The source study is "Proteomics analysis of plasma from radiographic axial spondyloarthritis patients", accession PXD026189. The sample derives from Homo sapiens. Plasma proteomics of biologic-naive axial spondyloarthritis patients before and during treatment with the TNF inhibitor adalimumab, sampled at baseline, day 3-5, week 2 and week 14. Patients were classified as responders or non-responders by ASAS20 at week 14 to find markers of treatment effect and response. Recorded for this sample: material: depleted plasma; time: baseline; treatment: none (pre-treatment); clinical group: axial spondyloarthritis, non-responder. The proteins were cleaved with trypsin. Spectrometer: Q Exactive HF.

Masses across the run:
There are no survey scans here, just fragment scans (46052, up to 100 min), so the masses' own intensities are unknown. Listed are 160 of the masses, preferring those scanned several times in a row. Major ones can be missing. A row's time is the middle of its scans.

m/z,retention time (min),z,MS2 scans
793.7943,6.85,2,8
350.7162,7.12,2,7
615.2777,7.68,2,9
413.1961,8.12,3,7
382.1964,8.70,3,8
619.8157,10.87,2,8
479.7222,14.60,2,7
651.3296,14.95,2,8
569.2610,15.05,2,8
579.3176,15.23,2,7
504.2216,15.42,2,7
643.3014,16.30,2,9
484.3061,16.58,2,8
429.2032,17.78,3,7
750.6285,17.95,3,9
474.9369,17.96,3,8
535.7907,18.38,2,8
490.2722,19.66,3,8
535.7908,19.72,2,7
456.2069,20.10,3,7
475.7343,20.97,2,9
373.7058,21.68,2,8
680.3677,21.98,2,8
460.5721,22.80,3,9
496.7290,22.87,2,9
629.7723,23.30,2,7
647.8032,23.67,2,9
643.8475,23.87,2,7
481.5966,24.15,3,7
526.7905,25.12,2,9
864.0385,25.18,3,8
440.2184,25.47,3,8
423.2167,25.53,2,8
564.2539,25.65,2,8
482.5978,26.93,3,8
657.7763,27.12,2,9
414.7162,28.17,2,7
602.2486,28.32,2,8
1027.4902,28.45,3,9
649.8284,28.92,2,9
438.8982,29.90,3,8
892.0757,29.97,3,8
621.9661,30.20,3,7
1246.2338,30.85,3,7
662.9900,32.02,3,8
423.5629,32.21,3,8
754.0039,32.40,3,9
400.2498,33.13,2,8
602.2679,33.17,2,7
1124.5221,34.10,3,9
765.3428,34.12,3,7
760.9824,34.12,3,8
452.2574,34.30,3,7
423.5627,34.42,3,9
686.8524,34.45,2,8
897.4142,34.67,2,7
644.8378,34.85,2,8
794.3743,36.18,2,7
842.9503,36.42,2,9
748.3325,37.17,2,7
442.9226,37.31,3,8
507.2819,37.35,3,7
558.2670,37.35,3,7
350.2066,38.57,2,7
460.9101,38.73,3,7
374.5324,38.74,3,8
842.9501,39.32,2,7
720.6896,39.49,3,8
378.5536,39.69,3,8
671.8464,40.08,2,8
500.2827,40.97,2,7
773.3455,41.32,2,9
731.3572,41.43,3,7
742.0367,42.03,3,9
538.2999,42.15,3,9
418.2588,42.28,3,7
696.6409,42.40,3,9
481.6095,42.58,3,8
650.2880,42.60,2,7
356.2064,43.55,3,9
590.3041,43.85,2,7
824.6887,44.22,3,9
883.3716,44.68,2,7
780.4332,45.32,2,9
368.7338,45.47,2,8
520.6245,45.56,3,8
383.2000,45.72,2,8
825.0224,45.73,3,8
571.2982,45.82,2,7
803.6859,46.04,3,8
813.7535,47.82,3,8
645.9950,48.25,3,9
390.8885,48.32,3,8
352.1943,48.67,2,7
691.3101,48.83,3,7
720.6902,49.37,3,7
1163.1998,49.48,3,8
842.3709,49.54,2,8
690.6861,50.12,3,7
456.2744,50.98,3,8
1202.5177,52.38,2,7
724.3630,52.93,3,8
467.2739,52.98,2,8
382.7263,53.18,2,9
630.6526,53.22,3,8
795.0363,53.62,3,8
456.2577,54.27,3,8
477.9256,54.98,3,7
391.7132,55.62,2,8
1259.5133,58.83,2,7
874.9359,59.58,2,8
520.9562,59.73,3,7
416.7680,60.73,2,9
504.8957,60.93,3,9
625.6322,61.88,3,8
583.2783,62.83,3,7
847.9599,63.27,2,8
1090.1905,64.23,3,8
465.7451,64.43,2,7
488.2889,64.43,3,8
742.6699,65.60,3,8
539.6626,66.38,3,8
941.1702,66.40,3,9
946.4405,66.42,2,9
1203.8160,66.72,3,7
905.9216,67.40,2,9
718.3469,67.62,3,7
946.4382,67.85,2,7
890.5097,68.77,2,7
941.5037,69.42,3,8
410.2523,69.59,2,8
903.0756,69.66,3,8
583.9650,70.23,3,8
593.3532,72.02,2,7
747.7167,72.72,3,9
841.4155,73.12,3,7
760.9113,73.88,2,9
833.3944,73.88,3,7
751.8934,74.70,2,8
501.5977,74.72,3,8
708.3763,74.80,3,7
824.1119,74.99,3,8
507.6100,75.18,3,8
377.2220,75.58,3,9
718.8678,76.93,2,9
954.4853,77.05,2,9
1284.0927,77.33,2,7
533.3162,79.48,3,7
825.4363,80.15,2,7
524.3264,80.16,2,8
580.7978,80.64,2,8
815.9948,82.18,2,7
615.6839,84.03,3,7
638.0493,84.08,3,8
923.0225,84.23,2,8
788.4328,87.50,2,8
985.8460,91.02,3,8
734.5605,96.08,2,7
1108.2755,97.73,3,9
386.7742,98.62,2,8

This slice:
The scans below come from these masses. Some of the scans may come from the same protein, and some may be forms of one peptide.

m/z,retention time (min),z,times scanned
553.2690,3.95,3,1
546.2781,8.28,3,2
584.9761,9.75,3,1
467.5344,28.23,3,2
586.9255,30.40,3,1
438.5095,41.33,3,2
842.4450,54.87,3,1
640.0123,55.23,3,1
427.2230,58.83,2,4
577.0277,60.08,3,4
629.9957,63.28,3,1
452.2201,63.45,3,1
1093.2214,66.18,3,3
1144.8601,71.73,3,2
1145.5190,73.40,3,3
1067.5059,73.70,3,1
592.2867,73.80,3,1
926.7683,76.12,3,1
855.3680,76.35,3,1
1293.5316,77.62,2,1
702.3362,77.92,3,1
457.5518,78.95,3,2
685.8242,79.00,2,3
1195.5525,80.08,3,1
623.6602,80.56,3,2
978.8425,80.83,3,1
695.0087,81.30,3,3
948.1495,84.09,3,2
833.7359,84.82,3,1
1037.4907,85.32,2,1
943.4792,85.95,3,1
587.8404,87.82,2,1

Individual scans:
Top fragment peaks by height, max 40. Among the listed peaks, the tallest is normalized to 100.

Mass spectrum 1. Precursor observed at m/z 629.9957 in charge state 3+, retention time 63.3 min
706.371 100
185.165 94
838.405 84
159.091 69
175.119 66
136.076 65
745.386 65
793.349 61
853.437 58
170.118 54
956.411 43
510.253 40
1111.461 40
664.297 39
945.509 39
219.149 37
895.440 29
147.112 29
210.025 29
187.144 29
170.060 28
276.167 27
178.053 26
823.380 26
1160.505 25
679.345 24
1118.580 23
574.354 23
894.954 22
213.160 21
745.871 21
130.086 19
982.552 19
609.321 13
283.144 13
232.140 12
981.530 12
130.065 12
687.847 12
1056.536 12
Ion assignments: 175.119 [y1 +R]; 232.140 [y2 +G]; 510.253 [y4 +FM]; 609.321 [y5 +V]; 706.371 [y6 +P]; 853.437 [y7 +F]; 981.530 [y8 +K]; 1118.580 [y9 +H]; 687.847 [y11(2+) +QQ]; 745.386 [y12(2+) +D]; 838.405 [y13(2+) +W]; 894.954 [y14(2+) +L]; 213.160 [b2 +VL]; 679.345 [y11-NH3(2+)]; 185.165 [a2]; 159.091 [imm W]
Candidates, best first:
#1 VLWDQQHKFPVFMGR | secure, 99%
Protein: Plasma protease C1 inhibitor (SERPING1, P05155)

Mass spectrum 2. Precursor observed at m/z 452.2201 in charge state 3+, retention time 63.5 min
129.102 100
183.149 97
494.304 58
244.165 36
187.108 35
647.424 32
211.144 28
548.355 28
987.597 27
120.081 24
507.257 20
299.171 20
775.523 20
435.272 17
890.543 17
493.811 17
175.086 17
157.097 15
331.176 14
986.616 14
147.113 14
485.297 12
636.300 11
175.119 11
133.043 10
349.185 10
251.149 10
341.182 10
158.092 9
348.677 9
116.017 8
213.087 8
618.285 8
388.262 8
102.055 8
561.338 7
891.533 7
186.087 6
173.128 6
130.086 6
Ion assignments: 147.113 [y1 +K]; 349.185 [y2 +W[Oxidation]]; 507.257 [y4 +SA]; 636.300 [y5 +E]; 186.087 [b2 +NA]; 299.171 [b3 +L]; 129.102 [y1-H2O]; 130.086 [y1-NH3]; 331.176 [y2-H2O]; 618.285 [y5-H2O]; 158.092 [a2]; 102.055 [imm E]; 120.081 [imm F]; 133.043 [imm C(cam)]
Candidates, best first:
#1 NALFC[Carbamidomethyl]LESAW[Oxidation]K | favoured, 75%
Protein: Alpha-2-macroglobulin (A2M, P01023), if the peptide is right

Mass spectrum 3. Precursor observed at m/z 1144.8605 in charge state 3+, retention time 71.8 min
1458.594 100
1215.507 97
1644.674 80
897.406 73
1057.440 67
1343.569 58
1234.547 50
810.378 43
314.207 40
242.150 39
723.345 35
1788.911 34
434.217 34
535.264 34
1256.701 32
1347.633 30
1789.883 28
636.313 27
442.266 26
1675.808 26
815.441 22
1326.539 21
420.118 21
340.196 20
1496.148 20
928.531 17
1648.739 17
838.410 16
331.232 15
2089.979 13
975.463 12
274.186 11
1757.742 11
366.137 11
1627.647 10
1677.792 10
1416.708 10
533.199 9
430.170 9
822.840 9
Ion assignments: 274.186 [y2 +VR]; 434.217 [y3 +C[Carbamidomethyl]]; 535.264 [y4 +T]; 636.313 [y5 +T]; 723.345 [y6 +S]; 810.378 [y7 +S]; 897.406 [y8 +S]; 1057.440 [y9 +C[Carbamidomethyl]]; 1215.507 [y11 +AS]; 1343.569 [y12 +Q]; 1458.594 [y13 +D]; 1644.674 [y14 +W]; 822.840 [y14(2+)]; 1757.742 [y15 +I]; 1496.148 [y27(2+)]; 314.207 [b3 +SLL]; 442.266 [b4 +Q]; 928.531 [b8]; 1256.701 [b12]; 1675.808 [b16]; 838.410 [b16(2+)]; 1788.911 [b17 +I]; 2089.979 [b19 +WD]; 1627.647 [y14-NH3]; 242.150 [internal LQ]; 340.196 [internal PNK]; 420.118 [internal C[Carbamidomethyl]SGD]; 430.170 [internal WDQ]
Candidates, best first:
#1 SLLQPNKFGGTIC[Carbamidomethyl]SGDIWDQASC[Carbamidomethyl]SSSTTC[Carbamidomethyl]VR | secure, 99%
Protein: Complement component C8 alpha chain (C8A, P07357)

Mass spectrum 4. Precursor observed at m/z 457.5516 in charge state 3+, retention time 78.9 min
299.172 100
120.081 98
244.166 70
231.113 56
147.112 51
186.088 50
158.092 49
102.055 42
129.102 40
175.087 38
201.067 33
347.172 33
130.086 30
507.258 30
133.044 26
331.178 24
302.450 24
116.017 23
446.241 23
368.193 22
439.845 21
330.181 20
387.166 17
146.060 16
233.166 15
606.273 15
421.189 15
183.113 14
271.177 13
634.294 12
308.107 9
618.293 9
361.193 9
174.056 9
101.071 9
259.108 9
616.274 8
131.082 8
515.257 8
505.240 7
Ion assignments: 147.112 [y1 +K]; 186.088 [b2 +NA]; 299.172 [b3 +L]; 446.241 [b4 +F]; 606.273 [b5 +C[Carbamidomethyl]]; 129.102 [y1-H2O]; 130.086 [y1-NH3]; 347.172 [y2-H2O]; 505.240 [y4-H2O]; 158.092 [a2]; 271.177 [a3]; 308.107 [internal FC[Carbamidomethyl]]; 421.189 [internal LFC[Carbamidomethyl]]; 102.055 [imm E]; 120.081 [imm F]; 133.044 [imm C(cam)]
Candidates, best first:
#1 NALFC[Carbamidomethyl]LESAW[Dioxidation]K | probable, 90%
Protein: Alpha-2-macroglobulin (A2M, P01023)

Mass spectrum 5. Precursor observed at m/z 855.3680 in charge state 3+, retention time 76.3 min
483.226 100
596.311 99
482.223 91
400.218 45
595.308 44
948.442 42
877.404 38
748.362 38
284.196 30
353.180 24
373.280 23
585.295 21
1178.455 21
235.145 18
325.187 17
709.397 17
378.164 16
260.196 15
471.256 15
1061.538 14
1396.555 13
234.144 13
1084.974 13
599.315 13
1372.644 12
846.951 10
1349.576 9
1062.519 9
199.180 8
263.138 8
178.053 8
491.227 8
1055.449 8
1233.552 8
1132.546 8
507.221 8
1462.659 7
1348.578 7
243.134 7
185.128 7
Ion assignments: 234.144 [y2 +SK]; 507.221 [y4 +P[Oxidation]C[Carbamidomethyl]]; 1055.449 [y9]; 263.138 [b2 +VY]; 378.164 [b3 +D]; 1178.455 [b9]; 1396.555 [b11 +FA]; 235.145 [a2]
Candidates, best first:
#1 VYDYYETDEFAIAEYNAP[Oxidation]C[Carbamidomethyl]SK | outside chance, 30%
Protein: Alpha-2-macroglobulin (A2M, P01023), if the peptide is right

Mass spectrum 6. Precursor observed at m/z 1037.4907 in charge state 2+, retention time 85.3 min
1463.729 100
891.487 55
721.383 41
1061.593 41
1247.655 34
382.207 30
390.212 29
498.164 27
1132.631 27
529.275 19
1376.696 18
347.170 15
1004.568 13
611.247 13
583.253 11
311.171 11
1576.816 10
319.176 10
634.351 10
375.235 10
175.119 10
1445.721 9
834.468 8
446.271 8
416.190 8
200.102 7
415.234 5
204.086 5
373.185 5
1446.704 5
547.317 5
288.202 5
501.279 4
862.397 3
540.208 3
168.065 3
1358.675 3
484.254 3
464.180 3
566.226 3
Ion assignments: 175.119 [y1 +R]; 288.202 [y2 +L]; 375.235 [y3 +S]; 446.271 [y4 +A]; 547.317 [y5 +T]; 634.351 [y6 +S]; 721.383 [y7 +S]; 834.468 [y8 +I]; 891.487 [y9 +G]; 1004.568 [y10 +L]; 1061.593 [y11 +G]; 1132.631 [y12 +A]; 1247.655 [y13 +D]; 1376.696 [y14 +E]; 1463.729 [y15 +S]; 1576.816 [y16 +L]; 200.102 [b3 +AGA]; 347.170 [b4 +F]; 498.164 [b5 +C[Trioxidation]]; 611.247 [b6 +L]; 1358.675 [y14-H2O]; 1445.721 [y15-H2O]; 1446.704 [y15-NH3]; 319.176 [a4]; 583.253 [a6]
Candidates, best first:
#1 AGAFC[Trioxidation]LSEDAGLGISSTASLR | probable, 90%
Protein: Alpha-2-macroglobulin (A2M, P01023) (or a close relative)

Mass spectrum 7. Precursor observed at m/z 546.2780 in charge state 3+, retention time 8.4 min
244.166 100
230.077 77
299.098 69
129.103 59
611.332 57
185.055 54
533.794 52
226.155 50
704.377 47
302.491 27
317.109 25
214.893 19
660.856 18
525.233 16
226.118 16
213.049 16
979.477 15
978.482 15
Ion assignments: 244.166 [y2 +PK]; 611.332 [y9(2+)]; 660.856 [y10(2+) +V]; 704.377 [y11(2+) +S]; 230.077 [b2 +DN]; 317.109 [b3 +S]; 129.103 [y1-H2O]; 226.155 [y2-H2O]; 533.794 [y8-H2O(2+)]; 213.049 [b2-NH3]; 299.098 [b3-H2O]; 226.118 [internal PQ]
Candidates, best first:
#1 DNSVHW[Oxidation]ERPQKPK | outside chance, 35%
Protein: Alpha-2-macroglobulin (A2M, P01023), if the peptide is right

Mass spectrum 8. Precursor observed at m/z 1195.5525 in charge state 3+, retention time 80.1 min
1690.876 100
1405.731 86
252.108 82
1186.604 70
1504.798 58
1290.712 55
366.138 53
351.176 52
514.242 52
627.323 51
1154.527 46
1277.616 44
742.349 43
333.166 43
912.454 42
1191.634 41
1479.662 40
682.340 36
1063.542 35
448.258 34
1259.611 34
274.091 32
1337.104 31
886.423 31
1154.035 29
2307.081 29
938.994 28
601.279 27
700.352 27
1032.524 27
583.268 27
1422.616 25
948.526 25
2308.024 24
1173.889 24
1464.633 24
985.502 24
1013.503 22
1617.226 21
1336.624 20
Ion assignments: 448.258 [y4]; 1464.633 [y12]; 2308.024 [y20]; 1154.527 [y20(2+)]; 1337.104 [y23(2+) +TYT]; 1479.662 [y26(2+) +N[Deamidated]GI]; 252.108 [b2 +HN]; 351.176 [b3 +V]; 514.242 [b4 +Y]; 627.323 [b5 +I]; 742.349 [b6 +N[Deamidated]]; 912.454 [b8 +GI]; 1013.503 [b9 +T]; 1277.616 [b11 +YT]; 333.166 [b3-H2O]; 1259.611 [b11-H2O]; 985.502 [a9]
Candidates, best first:
#1 HNVYIN[Deamidated]GITYTPVSSTN[Deamidated]EKDM[Oxidation]YSFLEDMGLK | probable, 85%
Protein: Alpha-2-macroglobulin (A2M, P01023)

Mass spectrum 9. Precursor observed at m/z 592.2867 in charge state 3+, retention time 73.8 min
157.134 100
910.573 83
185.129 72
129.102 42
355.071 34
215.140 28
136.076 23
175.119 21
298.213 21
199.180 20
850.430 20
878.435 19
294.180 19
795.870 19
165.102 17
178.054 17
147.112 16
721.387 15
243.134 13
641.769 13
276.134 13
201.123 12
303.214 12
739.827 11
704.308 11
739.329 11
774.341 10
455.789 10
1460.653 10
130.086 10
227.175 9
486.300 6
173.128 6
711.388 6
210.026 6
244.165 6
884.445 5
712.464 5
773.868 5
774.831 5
Ion assignments: 175.119 [y1 +R]; 303.214 [y2 +K]; 739.329 [y13(2+)]; 795.870 [y14(2+) +L]; 185.129 [b2 +AL]; 298.213 [b3 +L]; 157.134 [a2]; 136.076 [imm Y]; 739.827 [y13(2+)+i]
Candidates, best first:
#1 ALLAYAFALAGNQDKR plus an iron(III) ion in place of three protons (+52.911 Da), site not determined | uncertain, 40%
Protein: Alpha-2-macroglobulin (A2M, P01023), if the peptide is right

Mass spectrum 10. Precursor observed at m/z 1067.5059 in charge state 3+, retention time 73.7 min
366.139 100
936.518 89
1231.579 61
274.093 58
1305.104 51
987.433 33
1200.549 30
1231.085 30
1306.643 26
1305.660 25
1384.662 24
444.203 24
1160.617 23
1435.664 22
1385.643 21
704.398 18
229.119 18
Ion assignments: 444.203 [y3 +HC[Carbamidomethyl]K]; 987.433 [y10]; 1200.549 [y12 +NV]; 1231.085 [y24(2+)]; 1384.662 [y26(2+) +C[Carbamidomethyl]F]; 229.119 [b2 +DI]; 1231.579 [y24(2+)+i]
Candidates, best first:
#1 DITTC[Carbamidomethyl]FGGSLGIQYEDKINVGGGLSGDHC[Carbamidomethyl]K isolated at M+2 | uncertain, 50%
#2 DITTC[Carbamidomethyl]FGGSLGIQ[Deamidated]YEDKINVGGGLSGDHC[Carbamidomethyl]K isolated at M+1 | outside chance, 5%
Protein: Complement component C8 alpha chain (C8A, P07357), if the peptide is right

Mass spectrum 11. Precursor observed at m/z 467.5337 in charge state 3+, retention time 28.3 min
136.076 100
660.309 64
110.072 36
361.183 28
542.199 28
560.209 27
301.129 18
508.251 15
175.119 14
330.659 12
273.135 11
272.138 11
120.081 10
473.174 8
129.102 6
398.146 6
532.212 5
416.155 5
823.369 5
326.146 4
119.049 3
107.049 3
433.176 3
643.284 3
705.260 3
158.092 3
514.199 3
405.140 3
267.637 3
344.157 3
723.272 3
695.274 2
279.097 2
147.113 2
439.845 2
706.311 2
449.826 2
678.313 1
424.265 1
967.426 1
Ion assignments: 175.119 [y1 +R]; 361.183 [y3 +GE]; 508.251 [y4 +F]; 678.313 [y6 +ST[Dehydrated]]; 301.129 [b2 +HY]; 416.155 [b3 +D]; 473.174 [b4 +G]; 560.209 [b5 +S]; 723.272 [b6 +Y]; 158.092 [y1-NH3]; 344.157 [y3-NH3]; 660.309 [y6-H2O]; 330.659 [y6-H2O(2+)]; 823.369 [y7-H2O]; 967.426 [y9-H2O]; 398.146 [b3-H2O]; 542.199 [b5-H2O]; 705.260 [b6-H2O]; 273.135 [a2]; 532.212 [a5]; 695.274 [a6]; 279.097 [internal YD]; 110.072 [imm H]; 120.081 [imm F]; 136.076 [imm Y]
Candidates, best first:
#1 HYDGSYST[Dehydrated]FGER | uncertain, 50%
#2 HYDGSYS[Dehydrated]TFGER | uncertain, 40%
Protein: Alpha-2-macroglobulin (A2M, P01023)

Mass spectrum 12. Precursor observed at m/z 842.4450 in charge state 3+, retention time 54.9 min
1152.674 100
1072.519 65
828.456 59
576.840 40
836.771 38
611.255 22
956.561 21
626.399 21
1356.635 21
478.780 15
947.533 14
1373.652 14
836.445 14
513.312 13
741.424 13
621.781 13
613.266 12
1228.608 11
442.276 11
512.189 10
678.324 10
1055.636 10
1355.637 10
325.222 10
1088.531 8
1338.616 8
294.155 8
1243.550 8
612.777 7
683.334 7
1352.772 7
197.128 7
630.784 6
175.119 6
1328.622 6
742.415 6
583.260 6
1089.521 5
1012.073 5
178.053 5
Ion assignments: 175.119 [y1 +R]; 442.276 [y4 +PVA]; 513.312 [y5 +A]; 626.399 [y6 +I]; 741.424 [y7 +D]; 828.456 [y8 +S]; 956.561 [y9 +K]; 478.780 [y9(2+)]; 1152.674 [y11 +PV]; 576.840 [y11(2+)]; 947.533 [y18(2+)]; 630.784 [b11(2+)]; 1373.652 [b12 +I]; 1243.550 [b11-NH3]; 621.781 [b11-H2O(2+)]; 1355.637 [b12-H2O]; 1356.635 [b12-NH3]; 678.324 [b12-H2O(2+)]; 836.445 [prec-H2O(3+)]; 836.771 [prec-NH3(3+)]; 197.128 [internal PV]; 325.222 [internal PVK]
Candidates, best first:
#1 QEDMKGHFSISIPVKSDIAPVAR | secure, 99%
Protein: Alpha-2-macroglobulin (A2M, P01023)

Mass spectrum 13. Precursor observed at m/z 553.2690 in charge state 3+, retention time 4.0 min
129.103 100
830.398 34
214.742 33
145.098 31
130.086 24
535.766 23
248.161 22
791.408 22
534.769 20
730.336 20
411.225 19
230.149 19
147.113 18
Ion assignments: 147.113 [y1 +K]; 248.161 [y2 +T]; 411.225 [y3 +Y]; 791.408 [y7]; 230.149 [b2 +KT]; 730.336 [b7]; 129.103 [y1-H2O]; 130.086 [y1-NH3]
Candidates, best first:
#1 KTAQEGDHGSHVYTK | probable, 90%
Protein: Alpha-2-macroglobulin (A2M, P01023)

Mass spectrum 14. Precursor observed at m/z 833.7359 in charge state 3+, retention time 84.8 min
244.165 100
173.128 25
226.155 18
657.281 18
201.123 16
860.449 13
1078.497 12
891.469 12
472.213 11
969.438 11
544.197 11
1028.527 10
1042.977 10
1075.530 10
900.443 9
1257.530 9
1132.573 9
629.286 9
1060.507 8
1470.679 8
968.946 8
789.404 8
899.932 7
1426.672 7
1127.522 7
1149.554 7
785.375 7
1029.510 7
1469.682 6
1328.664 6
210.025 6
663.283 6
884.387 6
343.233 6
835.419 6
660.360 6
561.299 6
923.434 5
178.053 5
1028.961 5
Ion assignments: 244.165 [y2 +PK]; 343.233 [y3 +V]; 891.469 [y8]; 1028.527 [y9 +H]; 835.419 [y15(2+)]; 899.932 [y16(2+) +E]; 201.123 [b2 +SL]; 226.155 [y2-H2O]; 173.128 [a2]
Candidates, best first:
#1 SLFTDLEAENDVLHC[Carbamidomethyl]VAFAVPK and an aluminium ion in place of three protons (+23.958 Da), position not fixed by the fragments | uncertain, 40%
Protein: Alpha-2-macroglobulin (A2M, P01023), if the peptide is right

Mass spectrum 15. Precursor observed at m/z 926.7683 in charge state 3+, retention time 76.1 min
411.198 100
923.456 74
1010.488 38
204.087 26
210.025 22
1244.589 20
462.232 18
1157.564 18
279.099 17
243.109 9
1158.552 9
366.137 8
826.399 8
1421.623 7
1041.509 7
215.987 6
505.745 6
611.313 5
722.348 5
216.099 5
Ion assignments: 243.109 [y2 +SH]; 411.198 [y4 +PA]; 611.313 [y6 +SL]; 826.399 [y8 +SQ]; 923.456 [y9 +P]; 462.232 [y9(2+)]; 1010.488 [y10 +S]; 505.745 [y10(2+)]; 1157.564 [y11 +F]; 1244.589 [y12 +S]; 279.099 [b2 +YD]; 1421.623 [b12]; 722.348 [y7-NH3]; 216.099 [internal SQ]
Candidates, best first:
#1 YDVENC[Carbamidomethyl]LANKVDLSFSPSQSLPASH | probable, 90%
Protein: Alpha-2-macroglobulin (A2M, P01023)

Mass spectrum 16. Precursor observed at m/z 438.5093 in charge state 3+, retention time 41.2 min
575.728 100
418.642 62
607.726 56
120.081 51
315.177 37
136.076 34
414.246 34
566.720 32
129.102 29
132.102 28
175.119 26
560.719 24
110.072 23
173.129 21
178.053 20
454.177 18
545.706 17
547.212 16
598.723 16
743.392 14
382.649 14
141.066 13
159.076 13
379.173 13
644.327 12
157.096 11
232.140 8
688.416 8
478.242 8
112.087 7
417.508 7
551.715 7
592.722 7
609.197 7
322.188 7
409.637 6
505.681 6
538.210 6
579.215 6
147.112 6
Ion assignments: 175.119 [y1 +R]; 232.140 [y2 +G]; 379.173 [y3 +M[Oxidation]]; 478.242 [y4 +V]; 505.681 [y8(2+)]; 579.215 [y9(2+) +F]; 607.726 [y10(2+) +G]; 157.096 [b2 +VG]; 315.177 [y3-CH4SO]; 414.246 [y4-CH4SO]; 547.212 [y9-CH4SO(2+)]; 575.728 [y10-CH4SO(2+)]; 598.723 [y10-H2O(2+)]; 129.102 [a2]; 112.087 [imm R-NH3]; 120.081 [imm F]; 136.076 [imm Y]
Candidates, best first:
#1 VGFYESDVM[Oxidation]GR + a calcium ion in place of two protons (+37.947 Da) (site open) | probable, 90%
Protein: Alpha-2-macroglobulin (A2M, P01023)

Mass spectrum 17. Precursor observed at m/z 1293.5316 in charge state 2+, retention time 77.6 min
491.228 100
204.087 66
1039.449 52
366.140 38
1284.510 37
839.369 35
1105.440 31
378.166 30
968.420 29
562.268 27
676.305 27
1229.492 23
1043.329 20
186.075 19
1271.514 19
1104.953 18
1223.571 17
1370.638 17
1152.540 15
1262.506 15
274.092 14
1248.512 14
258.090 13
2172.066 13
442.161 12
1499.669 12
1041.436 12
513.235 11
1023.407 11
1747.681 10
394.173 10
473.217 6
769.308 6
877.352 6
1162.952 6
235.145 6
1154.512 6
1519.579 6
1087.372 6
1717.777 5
Ion assignments: 394.173 [y3 +C[Carbamidomethyl]SK]; 491.228 [y4 +P]; 562.268 [y5 +A]; 676.305 [y6 +N]; 839.369 [y7 +Y]; 968.420 [y8 +E]; 1039.449 [y9 +A]; 1152.540 [y10 +I]; 1223.571 [y11 +A]; 1370.638 [y12 +F]; 1499.669 [y13 +E]; 1023.407 [y17(2+)]; 1104.953 [y18(2+) +Y]; 378.166 [b3 +VYD]; 1087.372 [b8]; 1747.681 [b14]; 473.217 [y4-H2O]; 235.145 [a2]; 1284.510 [prec-H2O(2+)]; 258.090 [internal PC[Carbamidomethyl]]; 442.161 [internal YDY]
Candidates, best first:
#1 VYDYYETDEFAIAEYNAPC[Carbamidomethyl]SK plus a potassium ion in place of a proton (+37.956 Da), site not determined | probable, 90%
Protein: Alpha-2-macroglobulin (A2M, P01023)

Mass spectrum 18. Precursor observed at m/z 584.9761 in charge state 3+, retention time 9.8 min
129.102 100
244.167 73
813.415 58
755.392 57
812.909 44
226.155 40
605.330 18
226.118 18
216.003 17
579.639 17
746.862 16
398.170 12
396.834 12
Ion assignments: 244.167 [y2 +PK]; 605.330 [y9(2+)]; 812.909 [y13(2+)]; 755.392 [b12(2+)]; 129.102 [y1-H2O]; 226.155 [y2-H2O]; 226.118 [b2-H2O]; 746.862 [b12-NH3(2+)]; 813.415 [y13(2+)+i]
Candidates, best first:
#1 KDNSVHW[Trp->Kynurenin]ERPQKPK | outside chance, 35%
Protein: Alpha-2-macroglobulin (A2M, P01023), if the peptide is right

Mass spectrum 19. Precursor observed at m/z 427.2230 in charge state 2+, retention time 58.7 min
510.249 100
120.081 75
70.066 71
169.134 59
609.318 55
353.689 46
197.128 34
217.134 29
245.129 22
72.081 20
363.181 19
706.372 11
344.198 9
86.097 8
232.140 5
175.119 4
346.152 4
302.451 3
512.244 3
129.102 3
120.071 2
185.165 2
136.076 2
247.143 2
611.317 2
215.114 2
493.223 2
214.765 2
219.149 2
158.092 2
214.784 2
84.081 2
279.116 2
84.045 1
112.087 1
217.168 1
Against scan 1, this peptide measures about 1034.53 Da lighter. Recurring here: that scan's y1, y2, y4, y5 and y6.
Ion assignments: 175.119 [y1 +R]; 232.140 [y2 +G]; 363.181 [y3 +M]; 510.249 [y4 +F]; 609.318 [y5 +V]; 706.372 [y6 +P]; 353.689 [y6(2+)]; 245.129 [b2 +FP]; 344.198 [b3 +V]; 158.092 [y1-NH3]; 215.114 [y2-NH3]; 346.152 [y3-NH3]; 493.223 [y4-NH3]; 217.134 [a2]; 169.134 [internal PV-CO]; 197.128 [internal PV]; 219.149 [internal VF-CO]; 247.143 [internal VF]; 279.116 [internal FM]; 70.066 [imm P]; 72.081 [imm V]; 112.087 [imm R-NH3]; 120.081 [imm F]
Candidates, best first:
#1 FPVFMGR | secure, 99%
Protein: Plasma protease C1 inhibitor (SERPING1, P05155)

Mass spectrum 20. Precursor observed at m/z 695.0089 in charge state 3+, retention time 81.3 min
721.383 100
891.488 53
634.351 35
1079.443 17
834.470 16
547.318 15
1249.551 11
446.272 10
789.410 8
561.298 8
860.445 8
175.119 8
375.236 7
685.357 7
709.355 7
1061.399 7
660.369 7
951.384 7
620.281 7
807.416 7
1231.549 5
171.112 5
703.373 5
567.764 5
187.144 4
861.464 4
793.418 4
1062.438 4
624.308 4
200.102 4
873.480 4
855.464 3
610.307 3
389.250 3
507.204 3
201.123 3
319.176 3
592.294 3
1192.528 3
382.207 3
Relative to scan 6, the neutral mass is about 9.04 Da heavier. The peaks in common include scan 6's y1, y3, y4, y5, y6, y7, y8 and y9. Shifted by that mass: that scan's b5 to 507.204, b6 to 620.281.
Ion assignments: 175.119 [y1 +R]; 375.236 [y3 +SL]; 446.272 [y4 +A]; 547.318 [y5 +T]; 634.351 [y6 +S]; 721.383 [y7 +S]; 834.470 [y8 +I]; 891.488 [y9 +G]; 200.102 [b3 +AGA]; 507.204 [b5 +FC[Carbamidomethyl]]; 620.281 [b6 +L]; 951.384 [b9 +SED]; 1079.443 [b11 +AG]; 1192.528 [b12 +L]; 1249.551 [b13 +G]; 703.373 [y7-H2O]; 873.480 [y9-H2O]; 1231.549 [b13-H2O]; 592.294 [a6]; 171.112 [internal GL]; 201.123 [internal LS]
Candidates, best first:
#1 AGAFC[Carbamidomethyl]LSEDAGLGISSTASLR | secure, 99%
Protein: Alpha-2-macroglobulin (A2M, P01023) (or a close relative)

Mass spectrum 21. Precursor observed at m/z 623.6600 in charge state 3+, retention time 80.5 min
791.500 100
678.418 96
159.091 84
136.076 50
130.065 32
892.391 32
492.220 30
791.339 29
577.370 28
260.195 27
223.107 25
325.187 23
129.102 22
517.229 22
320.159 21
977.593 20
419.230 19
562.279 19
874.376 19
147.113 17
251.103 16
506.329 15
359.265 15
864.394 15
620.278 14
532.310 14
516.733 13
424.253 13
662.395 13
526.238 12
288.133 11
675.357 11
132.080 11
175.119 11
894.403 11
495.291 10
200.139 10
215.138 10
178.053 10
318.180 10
Ion assignments: 147.113 [y1 +K]; 260.195 [y2 +L]; 359.265 [y3 +V]; 506.329 [y4 +F]; 577.370 [y5 +A]; 678.418 [y6 +T]; 791.500 [y7 +L]; 492.220 [b4]; 620.278 [b5 +Q]; 791.339 [b7 +GN]; 892.391 [b8 +T]; 129.102 [y1-H2O]; 874.376 [b8-H2O]; 864.394 [a8]; 215.138 [internal LT]; 288.133 [internal TW]; 318.180 [internal AFV]; 320.159 [internal TAF]; 419.230 [internal TAFV]; 136.076 [imm Y]; 159.091 [imm W]
Candidates, best first:
#1 YGRN[Deamidated]QGNTWLTAFVLK | favoured, 80%
#2 YGRNQ[Deamidated]GNTWLTAFVLK | outside chance, 10%
Protein: Alpha-2-macroglobulin (A2M, P01023) (or a close relative)

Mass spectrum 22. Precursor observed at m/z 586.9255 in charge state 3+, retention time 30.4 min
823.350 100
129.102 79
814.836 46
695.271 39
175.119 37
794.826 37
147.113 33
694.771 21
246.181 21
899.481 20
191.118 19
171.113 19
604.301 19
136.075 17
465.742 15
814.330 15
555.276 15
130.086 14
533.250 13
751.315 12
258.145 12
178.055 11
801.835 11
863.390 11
Ion assignments: 147.113 [y1 +K]; 694.771 [y13(2+)]; 751.315 [y14(2+) +L]; 794.826 [y15(2+) +S]; 823.350 [y16(2+) +G]; 171.113 [b2 +LG]; 258.145 [b3 +S]; 129.102 [y1-H2O]; 130.086 [y1-NH3]; 814.330 [y16-H2O(2+)]; 814.836 [y16-NH3(2+)]
Candidates, best first:
#1 LGSLGAAC[Carbamidomethyl]EQTQTEGAK plus a calcium ion in place of two protons (+37.947 Da), site not determined | uncertain, 40%
Protein: Complement component C8 alpha chain (C8A, P07357), if the peptide is right

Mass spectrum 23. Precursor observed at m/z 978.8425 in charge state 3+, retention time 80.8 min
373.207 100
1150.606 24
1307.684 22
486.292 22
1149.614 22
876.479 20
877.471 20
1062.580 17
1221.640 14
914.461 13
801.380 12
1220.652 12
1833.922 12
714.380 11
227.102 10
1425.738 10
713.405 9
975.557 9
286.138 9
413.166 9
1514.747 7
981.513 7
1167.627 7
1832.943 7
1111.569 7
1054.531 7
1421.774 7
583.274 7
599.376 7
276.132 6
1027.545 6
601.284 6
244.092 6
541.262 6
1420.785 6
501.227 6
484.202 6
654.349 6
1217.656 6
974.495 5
Ion assignments: 373.207 [y3 +PEK]; 486.292 [y4 +L]; 599.376 [y5 +L]; 876.479 [y7 +YN]; 975.557 [y8 +V]; 1062.580 [y9 +S]; 1149.614 [y10 +S]; 1220.652 [y11 +A]; 1307.684 [y12 +S]; 654.349 [y12(2+)]; 1420.785 [y13 +L]; 1832.943 [y17]; 1054.531 [y19(2+) +M[Oxidation]K]; 1167.627 [y21(2+) +LL]; 286.138 [b3 +AVD]; 601.284 [b6 +Q[Deamidated]SV]; 714.380 [b7 +L]; 974.495 [b9 +LM[Oxidation]]; 1514.747 [b14]; 1111.569 [b21(2+)]; 484.202 [b5-H2O]; 583.274 [b6-H2O]; 227.102 [internal PE]; 413.166 [internal PDAE]
Candidates, best first:
#1 AVDQ[Deamidated]SVLLM[Oxidation]KPDAELSASSVYNLLPEK | probable, 85%
Protein: Alpha-2-macroglobulin (A2M, P01023)

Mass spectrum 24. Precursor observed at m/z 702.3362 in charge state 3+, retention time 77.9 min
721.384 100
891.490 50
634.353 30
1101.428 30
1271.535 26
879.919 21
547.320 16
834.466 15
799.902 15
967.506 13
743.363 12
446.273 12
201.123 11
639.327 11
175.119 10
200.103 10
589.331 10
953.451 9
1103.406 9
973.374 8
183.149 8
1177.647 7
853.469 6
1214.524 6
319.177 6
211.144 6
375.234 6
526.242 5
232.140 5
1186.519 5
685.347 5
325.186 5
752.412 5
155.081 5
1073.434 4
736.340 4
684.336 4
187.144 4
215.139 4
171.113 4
Relative to scan 20, this peptide measures about 21.98 Da heavier. The peaks in common include scan 20's y1, y3, y4, y5, y6, y7, y8 and y9. Moved by the same mass: that scan's b9 to 973.374, b11 to 1101.428, b12 to 1214.524, b13 to 1271.535.
Ion assignments: 175.119 [y1 +R]; 375.234 [y3 +SL]; 446.273 [y4 +A]; 547.320 [y5 +T]; 634.353 [y6 +S]; 721.384 [y7 +S]; 834.466 [y8 +I]; 891.490 [y9 +G]; 743.363 [y15(2+)]; 799.902 [y16(2+) +L]; 879.919 [y17(2+) +C[Carbamidomethyl]]; 953.451 [y18(2+) +F]; 200.103 [b3 +AGA]; 973.374 [b9]; 1101.428 [b11 +AG]; 1214.524 [b12 +L]; 1271.535 [b13 +G]; 1073.434 [a11]; 1186.519 [a12]; 171.113 [internal GL]; 201.123 [internal LS]
Candidates, best first:
#1 AGAFC[Carbamidomethyl]LSEDAGLGISSTASLR and a sodium ion in place of a proton (+21.982 Da), position not fixed by the fragments | probable, 90%
Protein: Alpha-2-macroglobulin (A2M, P01023) (or a close relative)

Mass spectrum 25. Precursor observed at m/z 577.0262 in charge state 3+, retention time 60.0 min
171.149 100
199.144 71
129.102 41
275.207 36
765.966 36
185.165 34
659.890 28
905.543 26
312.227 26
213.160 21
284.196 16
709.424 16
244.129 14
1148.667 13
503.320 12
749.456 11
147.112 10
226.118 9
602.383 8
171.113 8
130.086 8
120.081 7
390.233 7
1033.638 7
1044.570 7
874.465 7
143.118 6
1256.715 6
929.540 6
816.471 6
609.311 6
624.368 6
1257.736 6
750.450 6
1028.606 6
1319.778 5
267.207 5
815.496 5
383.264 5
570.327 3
Ion assignments: nothing assigned
Candidates, best first: no peptide assigned

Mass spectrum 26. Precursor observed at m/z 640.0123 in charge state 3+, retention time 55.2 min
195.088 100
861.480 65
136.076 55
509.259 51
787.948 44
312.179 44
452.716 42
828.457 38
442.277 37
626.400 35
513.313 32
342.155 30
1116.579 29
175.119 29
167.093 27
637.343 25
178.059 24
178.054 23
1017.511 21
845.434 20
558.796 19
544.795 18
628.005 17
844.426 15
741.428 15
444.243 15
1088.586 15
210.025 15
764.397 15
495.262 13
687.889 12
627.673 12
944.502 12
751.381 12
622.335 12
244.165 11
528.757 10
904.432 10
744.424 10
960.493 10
Ion assignments: nothing assigned
Candidates, best first: no peptide assigned

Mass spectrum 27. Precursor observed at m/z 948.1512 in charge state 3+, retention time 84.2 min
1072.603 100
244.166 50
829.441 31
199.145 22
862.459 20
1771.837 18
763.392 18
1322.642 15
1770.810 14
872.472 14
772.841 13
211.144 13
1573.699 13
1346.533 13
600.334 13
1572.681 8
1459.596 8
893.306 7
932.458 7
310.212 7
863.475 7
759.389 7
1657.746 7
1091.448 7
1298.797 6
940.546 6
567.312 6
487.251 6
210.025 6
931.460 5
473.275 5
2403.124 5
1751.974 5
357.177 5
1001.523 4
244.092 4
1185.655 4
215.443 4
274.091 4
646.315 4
Ion assignments: 244.166 [y2 +PK]; 487.251 [y4 +QD]; 600.334 [y5 +I]; 763.392 [y6 +Y]; 862.459 [y7 +V]; 1072.603 [y9 +PL]; 1298.797 [y11 +LI]; 1751.974 [y15]; 1322.642 [y22(2+)]; 199.145 [b2 +VV]; 1091.448 [b9]; 772.841 [b13(2+)]; 1657.746 [b14 +L]; 1770.810 [b15 +I]; 211.144 [internal PL]; 244.092 [internal EN]; 310.212 [internal PLV]; 357.177 [internal LNE]; 473.275 [internal PLVY]; 567.312 [internal PLNEL]
Candidates, best first:
#1 VVSM[Oxidation]DENFH[Oxidation]PLNELIPLVYIQDPK | outside chance, 35%
Protein: Alpha-2-macroglobulin (A2M, P01023), if the peptide is right

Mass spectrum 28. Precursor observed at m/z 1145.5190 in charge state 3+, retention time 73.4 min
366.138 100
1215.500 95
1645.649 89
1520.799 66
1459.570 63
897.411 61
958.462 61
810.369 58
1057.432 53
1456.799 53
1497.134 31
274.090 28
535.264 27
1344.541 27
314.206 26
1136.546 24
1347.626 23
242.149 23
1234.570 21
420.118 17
Ion assignments: 535.264 [y4]; 810.369 [y7 +SST]; 897.411 [y8 +S]; 1057.432 [y9 +C[Carbamidomethyl]]; 1215.500 [y11 +AS]; 1344.541 [y12 +Q[Deamidated]]; 1459.570 [y13 +D]; 1645.649 [y14 +W]; 1497.134 [y27(2+)]; 314.206 [b3 +SLL]; 242.149 [internal LQ]; 420.118 [internal C[Carbamidomethyl]SGD]
Candidates, best first:
#1 SLLQPN[Deamidated]KFGGTIC[Carbamidomethyl]SGDIWDQ[Deamidated]ASC[Carbamidomethyl]SSSTTC[Carbamidomethyl]VR | uncertain, 45%
#2 SLLQPNKFGGTIC[Carbamidomethyl]SGDIWDQ[Deamidated]ASC[Carbamidomethyl]SSSTTC[Carbamidomethyl]VR isolated at M+1 | outside chance, 25%
#3 SLLQ[Deamidated]PNKFGGTIC[Carbamidomethyl]SGDIWDQ[Deamidated]ASC[Carbamidomethyl]SSSTTC[Carbamidomethyl]VR | outside chance, 5%
Protein: Complement component C8 alpha chain (C8A, P07357), if the peptide is right

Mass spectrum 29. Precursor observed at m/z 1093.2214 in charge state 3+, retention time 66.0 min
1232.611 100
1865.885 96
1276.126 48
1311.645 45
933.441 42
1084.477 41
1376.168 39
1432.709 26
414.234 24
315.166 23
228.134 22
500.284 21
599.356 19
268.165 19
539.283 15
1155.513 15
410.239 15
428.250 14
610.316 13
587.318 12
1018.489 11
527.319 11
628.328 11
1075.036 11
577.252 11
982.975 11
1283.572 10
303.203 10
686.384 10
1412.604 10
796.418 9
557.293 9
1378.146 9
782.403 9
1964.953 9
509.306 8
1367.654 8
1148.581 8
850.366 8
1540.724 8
Ion assignments: 577.252 [y5]; 850.366 [y7 +C[Carbamidomethyl]I]; 1084.477 [y9 +PH]; 1155.513 [y10 +A]; 1283.572 [y11 +Q]; 1412.604 [y12 +E]; 1540.724 [y13 +K]; 1865.885 [y16 +PVE]; 933.441 [y16(2+)]; 1964.953 [y17 +V]; 982.975 [y17(2+)]; 1018.489 [y18(2+) +A]; 1075.036 [y19(2+) +L]; 1148.581 [y20(2+) +F]; 1232.611 [y22(2+) +PA]; 1276.126 [y23(2+) +S]; 1311.645 [y24(2+) +A]; 1376.168 [y25(2+) +E]; 1432.709 [y26(2+) +L]; 414.234 [b4]; 527.319 [b5 +L]; 1367.654 [y25-NH3(2+)]; 268.165 [b3-H2O]; 509.306 [b5-H2O]; 796.418 [b8-H2O]; 228.134 [internal VQ]; 315.166 [internal SVQ]; 428.250 [internal SVQL]; 500.284 [internal PAFLA]; 599.356 [internal PAFLAV]
Candidates, best first:
#1 VSVQLEASPAFLAVPVEKEQAPHC[Carbamidomethyl]IC[Carbamidomethyl]ANGR | secure, 99%
Protein: Alpha-2-macroglobulin (A2M, P01023)

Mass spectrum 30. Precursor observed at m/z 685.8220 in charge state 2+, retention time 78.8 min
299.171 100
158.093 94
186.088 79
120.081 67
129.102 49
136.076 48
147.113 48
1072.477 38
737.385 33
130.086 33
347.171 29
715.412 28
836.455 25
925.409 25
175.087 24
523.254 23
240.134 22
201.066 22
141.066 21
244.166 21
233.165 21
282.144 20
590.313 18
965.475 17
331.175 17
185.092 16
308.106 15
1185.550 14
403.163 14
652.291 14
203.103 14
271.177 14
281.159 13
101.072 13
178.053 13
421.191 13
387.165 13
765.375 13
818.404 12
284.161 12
The same neutral mass as scan 4, at another charge and at about the same time. Shared peaks include that scan's b2, b3 and y1.
Ion assignments: 147.113 [y1 +K]; 523.254 [y4 +SAW[Dioxidation]]; 652.291 [y5 +E]; 765.375 [y6 +L]; 925.409 [y7 +C[Carbamidomethyl]]; 1072.477 [y8 +F]; 1185.550 [y9 +L]; 186.088 [b2 +NA]; 299.171 [b3 +L]; 129.102 [y1-H2O]; 130.086 [y1-NH3]; 347.171 [y2-H2O]; 281.159 [b3-H2O]; 282.144 [b3-NH3]; 158.093 [a2]; 271.177 [a3]; 308.106 [internal FC[Carbamidomethyl]]; 403.163 [internal C[Carbamidomethyl]LE]; 421.191 [internal LFC[Carbamidomethyl]]; 120.081 [imm F]
Candidates, best first:
#1 NALFC[Carbamidomethyl]LESAW[Dioxidation]K | probable, 90%
Protein: Alpha-2-macroglobulin (A2M, P01023)

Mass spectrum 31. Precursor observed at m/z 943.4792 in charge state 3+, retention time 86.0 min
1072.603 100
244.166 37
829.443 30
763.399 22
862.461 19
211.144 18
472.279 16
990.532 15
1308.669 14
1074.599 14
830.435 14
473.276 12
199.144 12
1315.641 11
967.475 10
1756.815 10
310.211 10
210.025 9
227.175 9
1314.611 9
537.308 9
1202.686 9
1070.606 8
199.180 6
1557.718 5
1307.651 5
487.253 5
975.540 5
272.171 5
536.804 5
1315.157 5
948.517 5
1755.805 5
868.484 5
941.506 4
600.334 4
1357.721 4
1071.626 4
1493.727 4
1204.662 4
Ion assignments: 244.166 [y2 +PK]; 487.253 [y4 +QD]; 600.334 [y5 +I]; 763.399 [y6 +Y]; 862.461 [y7 +V]; 975.540 [y8 +L]; 1072.603 [y9 +P]; 536.804 [y9(2+)]; 1315.157 [y22(2+)]; 199.144 [b2 +VV]; 1755.805 [b15]; 868.484 [y15-NH3(2+)]; 199.180 [internal LI-CO]; 211.144 [internal PL]; 227.175 [internal LI]; 310.211 [internal PLV]; 473.276 [internal PLVY]; 537.308 [y9(2+)+i]; 1756.815 [b15+i]
Candidates, best first:
#1 VVSM[Oxidation]DENFHPLN[Deamidated]ELIPLVYIQDPK isolated at M+1 | uncertain, 40%
#2 VVSM[Oxidation]DEN[Deamidated]FHPLNELIPLVYIQDPK isolated at M+1 | outside chance, 35%
#3 VVSM[Oxidation]DEN[Deamidated]FHPLN[Deamidated]ELIPLVYIQDPK | outside chance, 10%
Protein: Alpha-2-macroglobulin (A2M, P01023)

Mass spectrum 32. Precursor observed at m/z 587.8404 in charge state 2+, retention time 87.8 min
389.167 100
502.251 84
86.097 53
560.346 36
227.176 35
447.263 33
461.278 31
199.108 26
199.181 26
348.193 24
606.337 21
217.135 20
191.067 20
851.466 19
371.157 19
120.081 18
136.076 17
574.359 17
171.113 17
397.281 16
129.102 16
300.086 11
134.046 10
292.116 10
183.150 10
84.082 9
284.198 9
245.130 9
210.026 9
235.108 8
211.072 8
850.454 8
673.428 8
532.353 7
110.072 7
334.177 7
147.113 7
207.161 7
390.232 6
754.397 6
Ion assignments: 134.046 [y1 +D]; 191.067 [y2 +G]; 292.116 [y3 +T]; 389.167 [y4 +P]; 502.251 [y5 +L]; 227.176 [b2 +LL]; 574.359 [b5 +IYA]; 673.428 [b6 +V]; 371.157 [y4-H2O]; 199.181 [a2]; 171.113 [internal AV]; 199.108 [internal PT]; 235.108 [internal YA]; 284.198 [internal AVL]; 334.177 [internal YAV]; 348.193 [internal IYA]; 447.263 [internal IYAV]; 461.278 [internal LIYA]; 86.097 [imm L/I]; 136.076 [imm Y]
Candidates, best first:
#1 LLIYAVLPTGD | secure, 99%
Protein: Alpha-2-macroglobulin (A2M, P01023)

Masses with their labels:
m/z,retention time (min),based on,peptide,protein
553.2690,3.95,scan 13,KTAQEGDHGSHVYTK,A2M
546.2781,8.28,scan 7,DNSVHW[Oxidation]ERPQKPK (only a guess),"A2M, if the peptide is right"
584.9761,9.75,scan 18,KDNSVHW[Trp->Kynurenin]ERPQKPK (only a guess),"A2M, if the peptide is right"
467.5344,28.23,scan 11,HYDGSYST[Dehydrated]FGER (site uncertain),A2M
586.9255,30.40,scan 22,LGSLGAAC[Carbamidomethyl]EQTQTEGAK with a calcium ion in place of two protons (+37.947 Da); the site is not settled (only a guess),"C8A, if the peptide is right"
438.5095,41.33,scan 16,"VGFYESDVM[Oxidation]GR and a calcium ion in place of two protons (+37.947 Da), position not fixed by the fragments",A2M
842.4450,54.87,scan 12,QEDMKGHFSISIPVKSDIAPVAR,A2M
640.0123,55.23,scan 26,not assigned,-
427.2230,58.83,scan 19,FPVFMGR,SERPING1
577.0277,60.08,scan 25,not assigned,-
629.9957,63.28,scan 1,VLWDQQHKFPVFMGR,SERPING1
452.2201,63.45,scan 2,NALFC[Carbamidomethyl]LESAW[Oxidation]K (uncertain),"A2M, if the peptide is right"
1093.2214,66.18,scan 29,VSVQLEASPAFLAVPVEKEQAPHC[Carbamidomethyl]IC[Carbamidomethyl]ANGR,A2M
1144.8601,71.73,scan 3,SLLQPNKFGGTIC[Carbamidomethyl]SGDIWDQASC[Carbamidomethyl]SSSTTC[Carbamidomethyl]VR,C8A
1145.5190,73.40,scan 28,SLLQPN[Deamidated]KFGGTIC[Carbamidomethyl]SGDIWDQ[Deamidated]ASC[Carbamidomethyl]SSSTTC[Carbamidomethyl]VR (only a guess),"C8A, if the peptide is right"
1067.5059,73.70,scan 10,DITTC[Carbamidomethyl]FGGSLGIQYEDKINVGGGLSGDHC[Carbamidomethyl]K isolated at M+2 (uncertain),"C8A, if the peptide is right"
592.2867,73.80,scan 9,ALLAYAFALAGNQDKR with an iron(III) ion in place of three protons (+52.911 Da); the site is not settled (only a guess),"A2M, if the peptide is right"
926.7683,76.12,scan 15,YDVENC[Carbamidomethyl]LANKVDLSFSPSQSLPASH,A2M
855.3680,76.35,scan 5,VYDYYETDEFAIAEYNAP[Oxidation]C[Carbamidomethyl]SK (only a guess),"A2M, if the peptide is right"
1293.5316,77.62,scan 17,VYDYYETDEFAIAEYNAPC[Carbamidomethyl]SK + a potassium ion in place of a proton (+37.956 Da) (site open),A2M
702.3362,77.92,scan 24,AGAFC[Carbamidomethyl]LSEDAGLGISSTASLR + a sodium ion in place of a proton (+21.982 Da) (site open),A2M (or a close relative)
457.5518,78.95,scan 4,NALFC[Carbamidomethyl]LESAW[Dioxidation]K,A2M
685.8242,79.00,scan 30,NALFC[Carbamidomethyl]LESAW[Dioxidation]K,A2M
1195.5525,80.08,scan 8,HNVYIN[Deamidated]GITYTPVSSTN[Deamidated]EKDM[Oxidation]YSFLEDMGLK,A2M
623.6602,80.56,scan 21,YGRN[Deamidated]QGNTWLTAFVLK (site uncertain),A2M (or a close relative)
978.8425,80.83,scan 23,AVDQ[Deamidated]SVLLM[Oxidation]KPDAELSASSVYNLLPEK,A2M
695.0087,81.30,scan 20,AGAFC[Carbamidomethyl]LSEDAGLGISSTASLR,A2M (or a close relative)
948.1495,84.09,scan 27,VVSM[Oxidation]DENFH[Oxidation]PLNELIPLVYIQDPK (only a guess),"A2M, if the peptide is right"
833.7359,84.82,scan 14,SLFTDLEAENDVLHC[Carbamidomethyl]VAFAVPK + an aluminium ion in place of three protons (+23.958 Da) (site open) (only a guess),"A2M, if the peptide is right"
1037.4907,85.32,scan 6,AGAFC[Trioxidation]LSEDAGLGISSTASLR,A2M (or a close relative)
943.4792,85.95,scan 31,VVSM[Oxidation]DENFHPLN[Deamidated]ELIPLVYIQDPK isolated at M+1 (uncertain),A2M
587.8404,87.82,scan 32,LLIYAVLPTGD,A2M

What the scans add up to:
- Scans 1 and 19: 2 peptides of Plasma protease C1 inhibitor (SERPING1, P05155). These scans cover residues 480-494 of its 500 residues.
- Scans 4, 6, 8, 11, 12, 13, 15, 16, 17, 20, 21, 23, 24, 29, 30, 31 and 32: 14 peptides of Alpha-2-macroglobulin (A2M, P01023). These scans cover residues 148-171, 517-550, 558-582, 599-625, 646-676, 705-715, 767-787, 824-853, 1020-1047, 1123-1147 and 1449-1469 of its 1474 residues. 2 of the peptides could also come from a close relative. Scans 2, 5, 7, 9, 14, 18 and 27 may belong here too.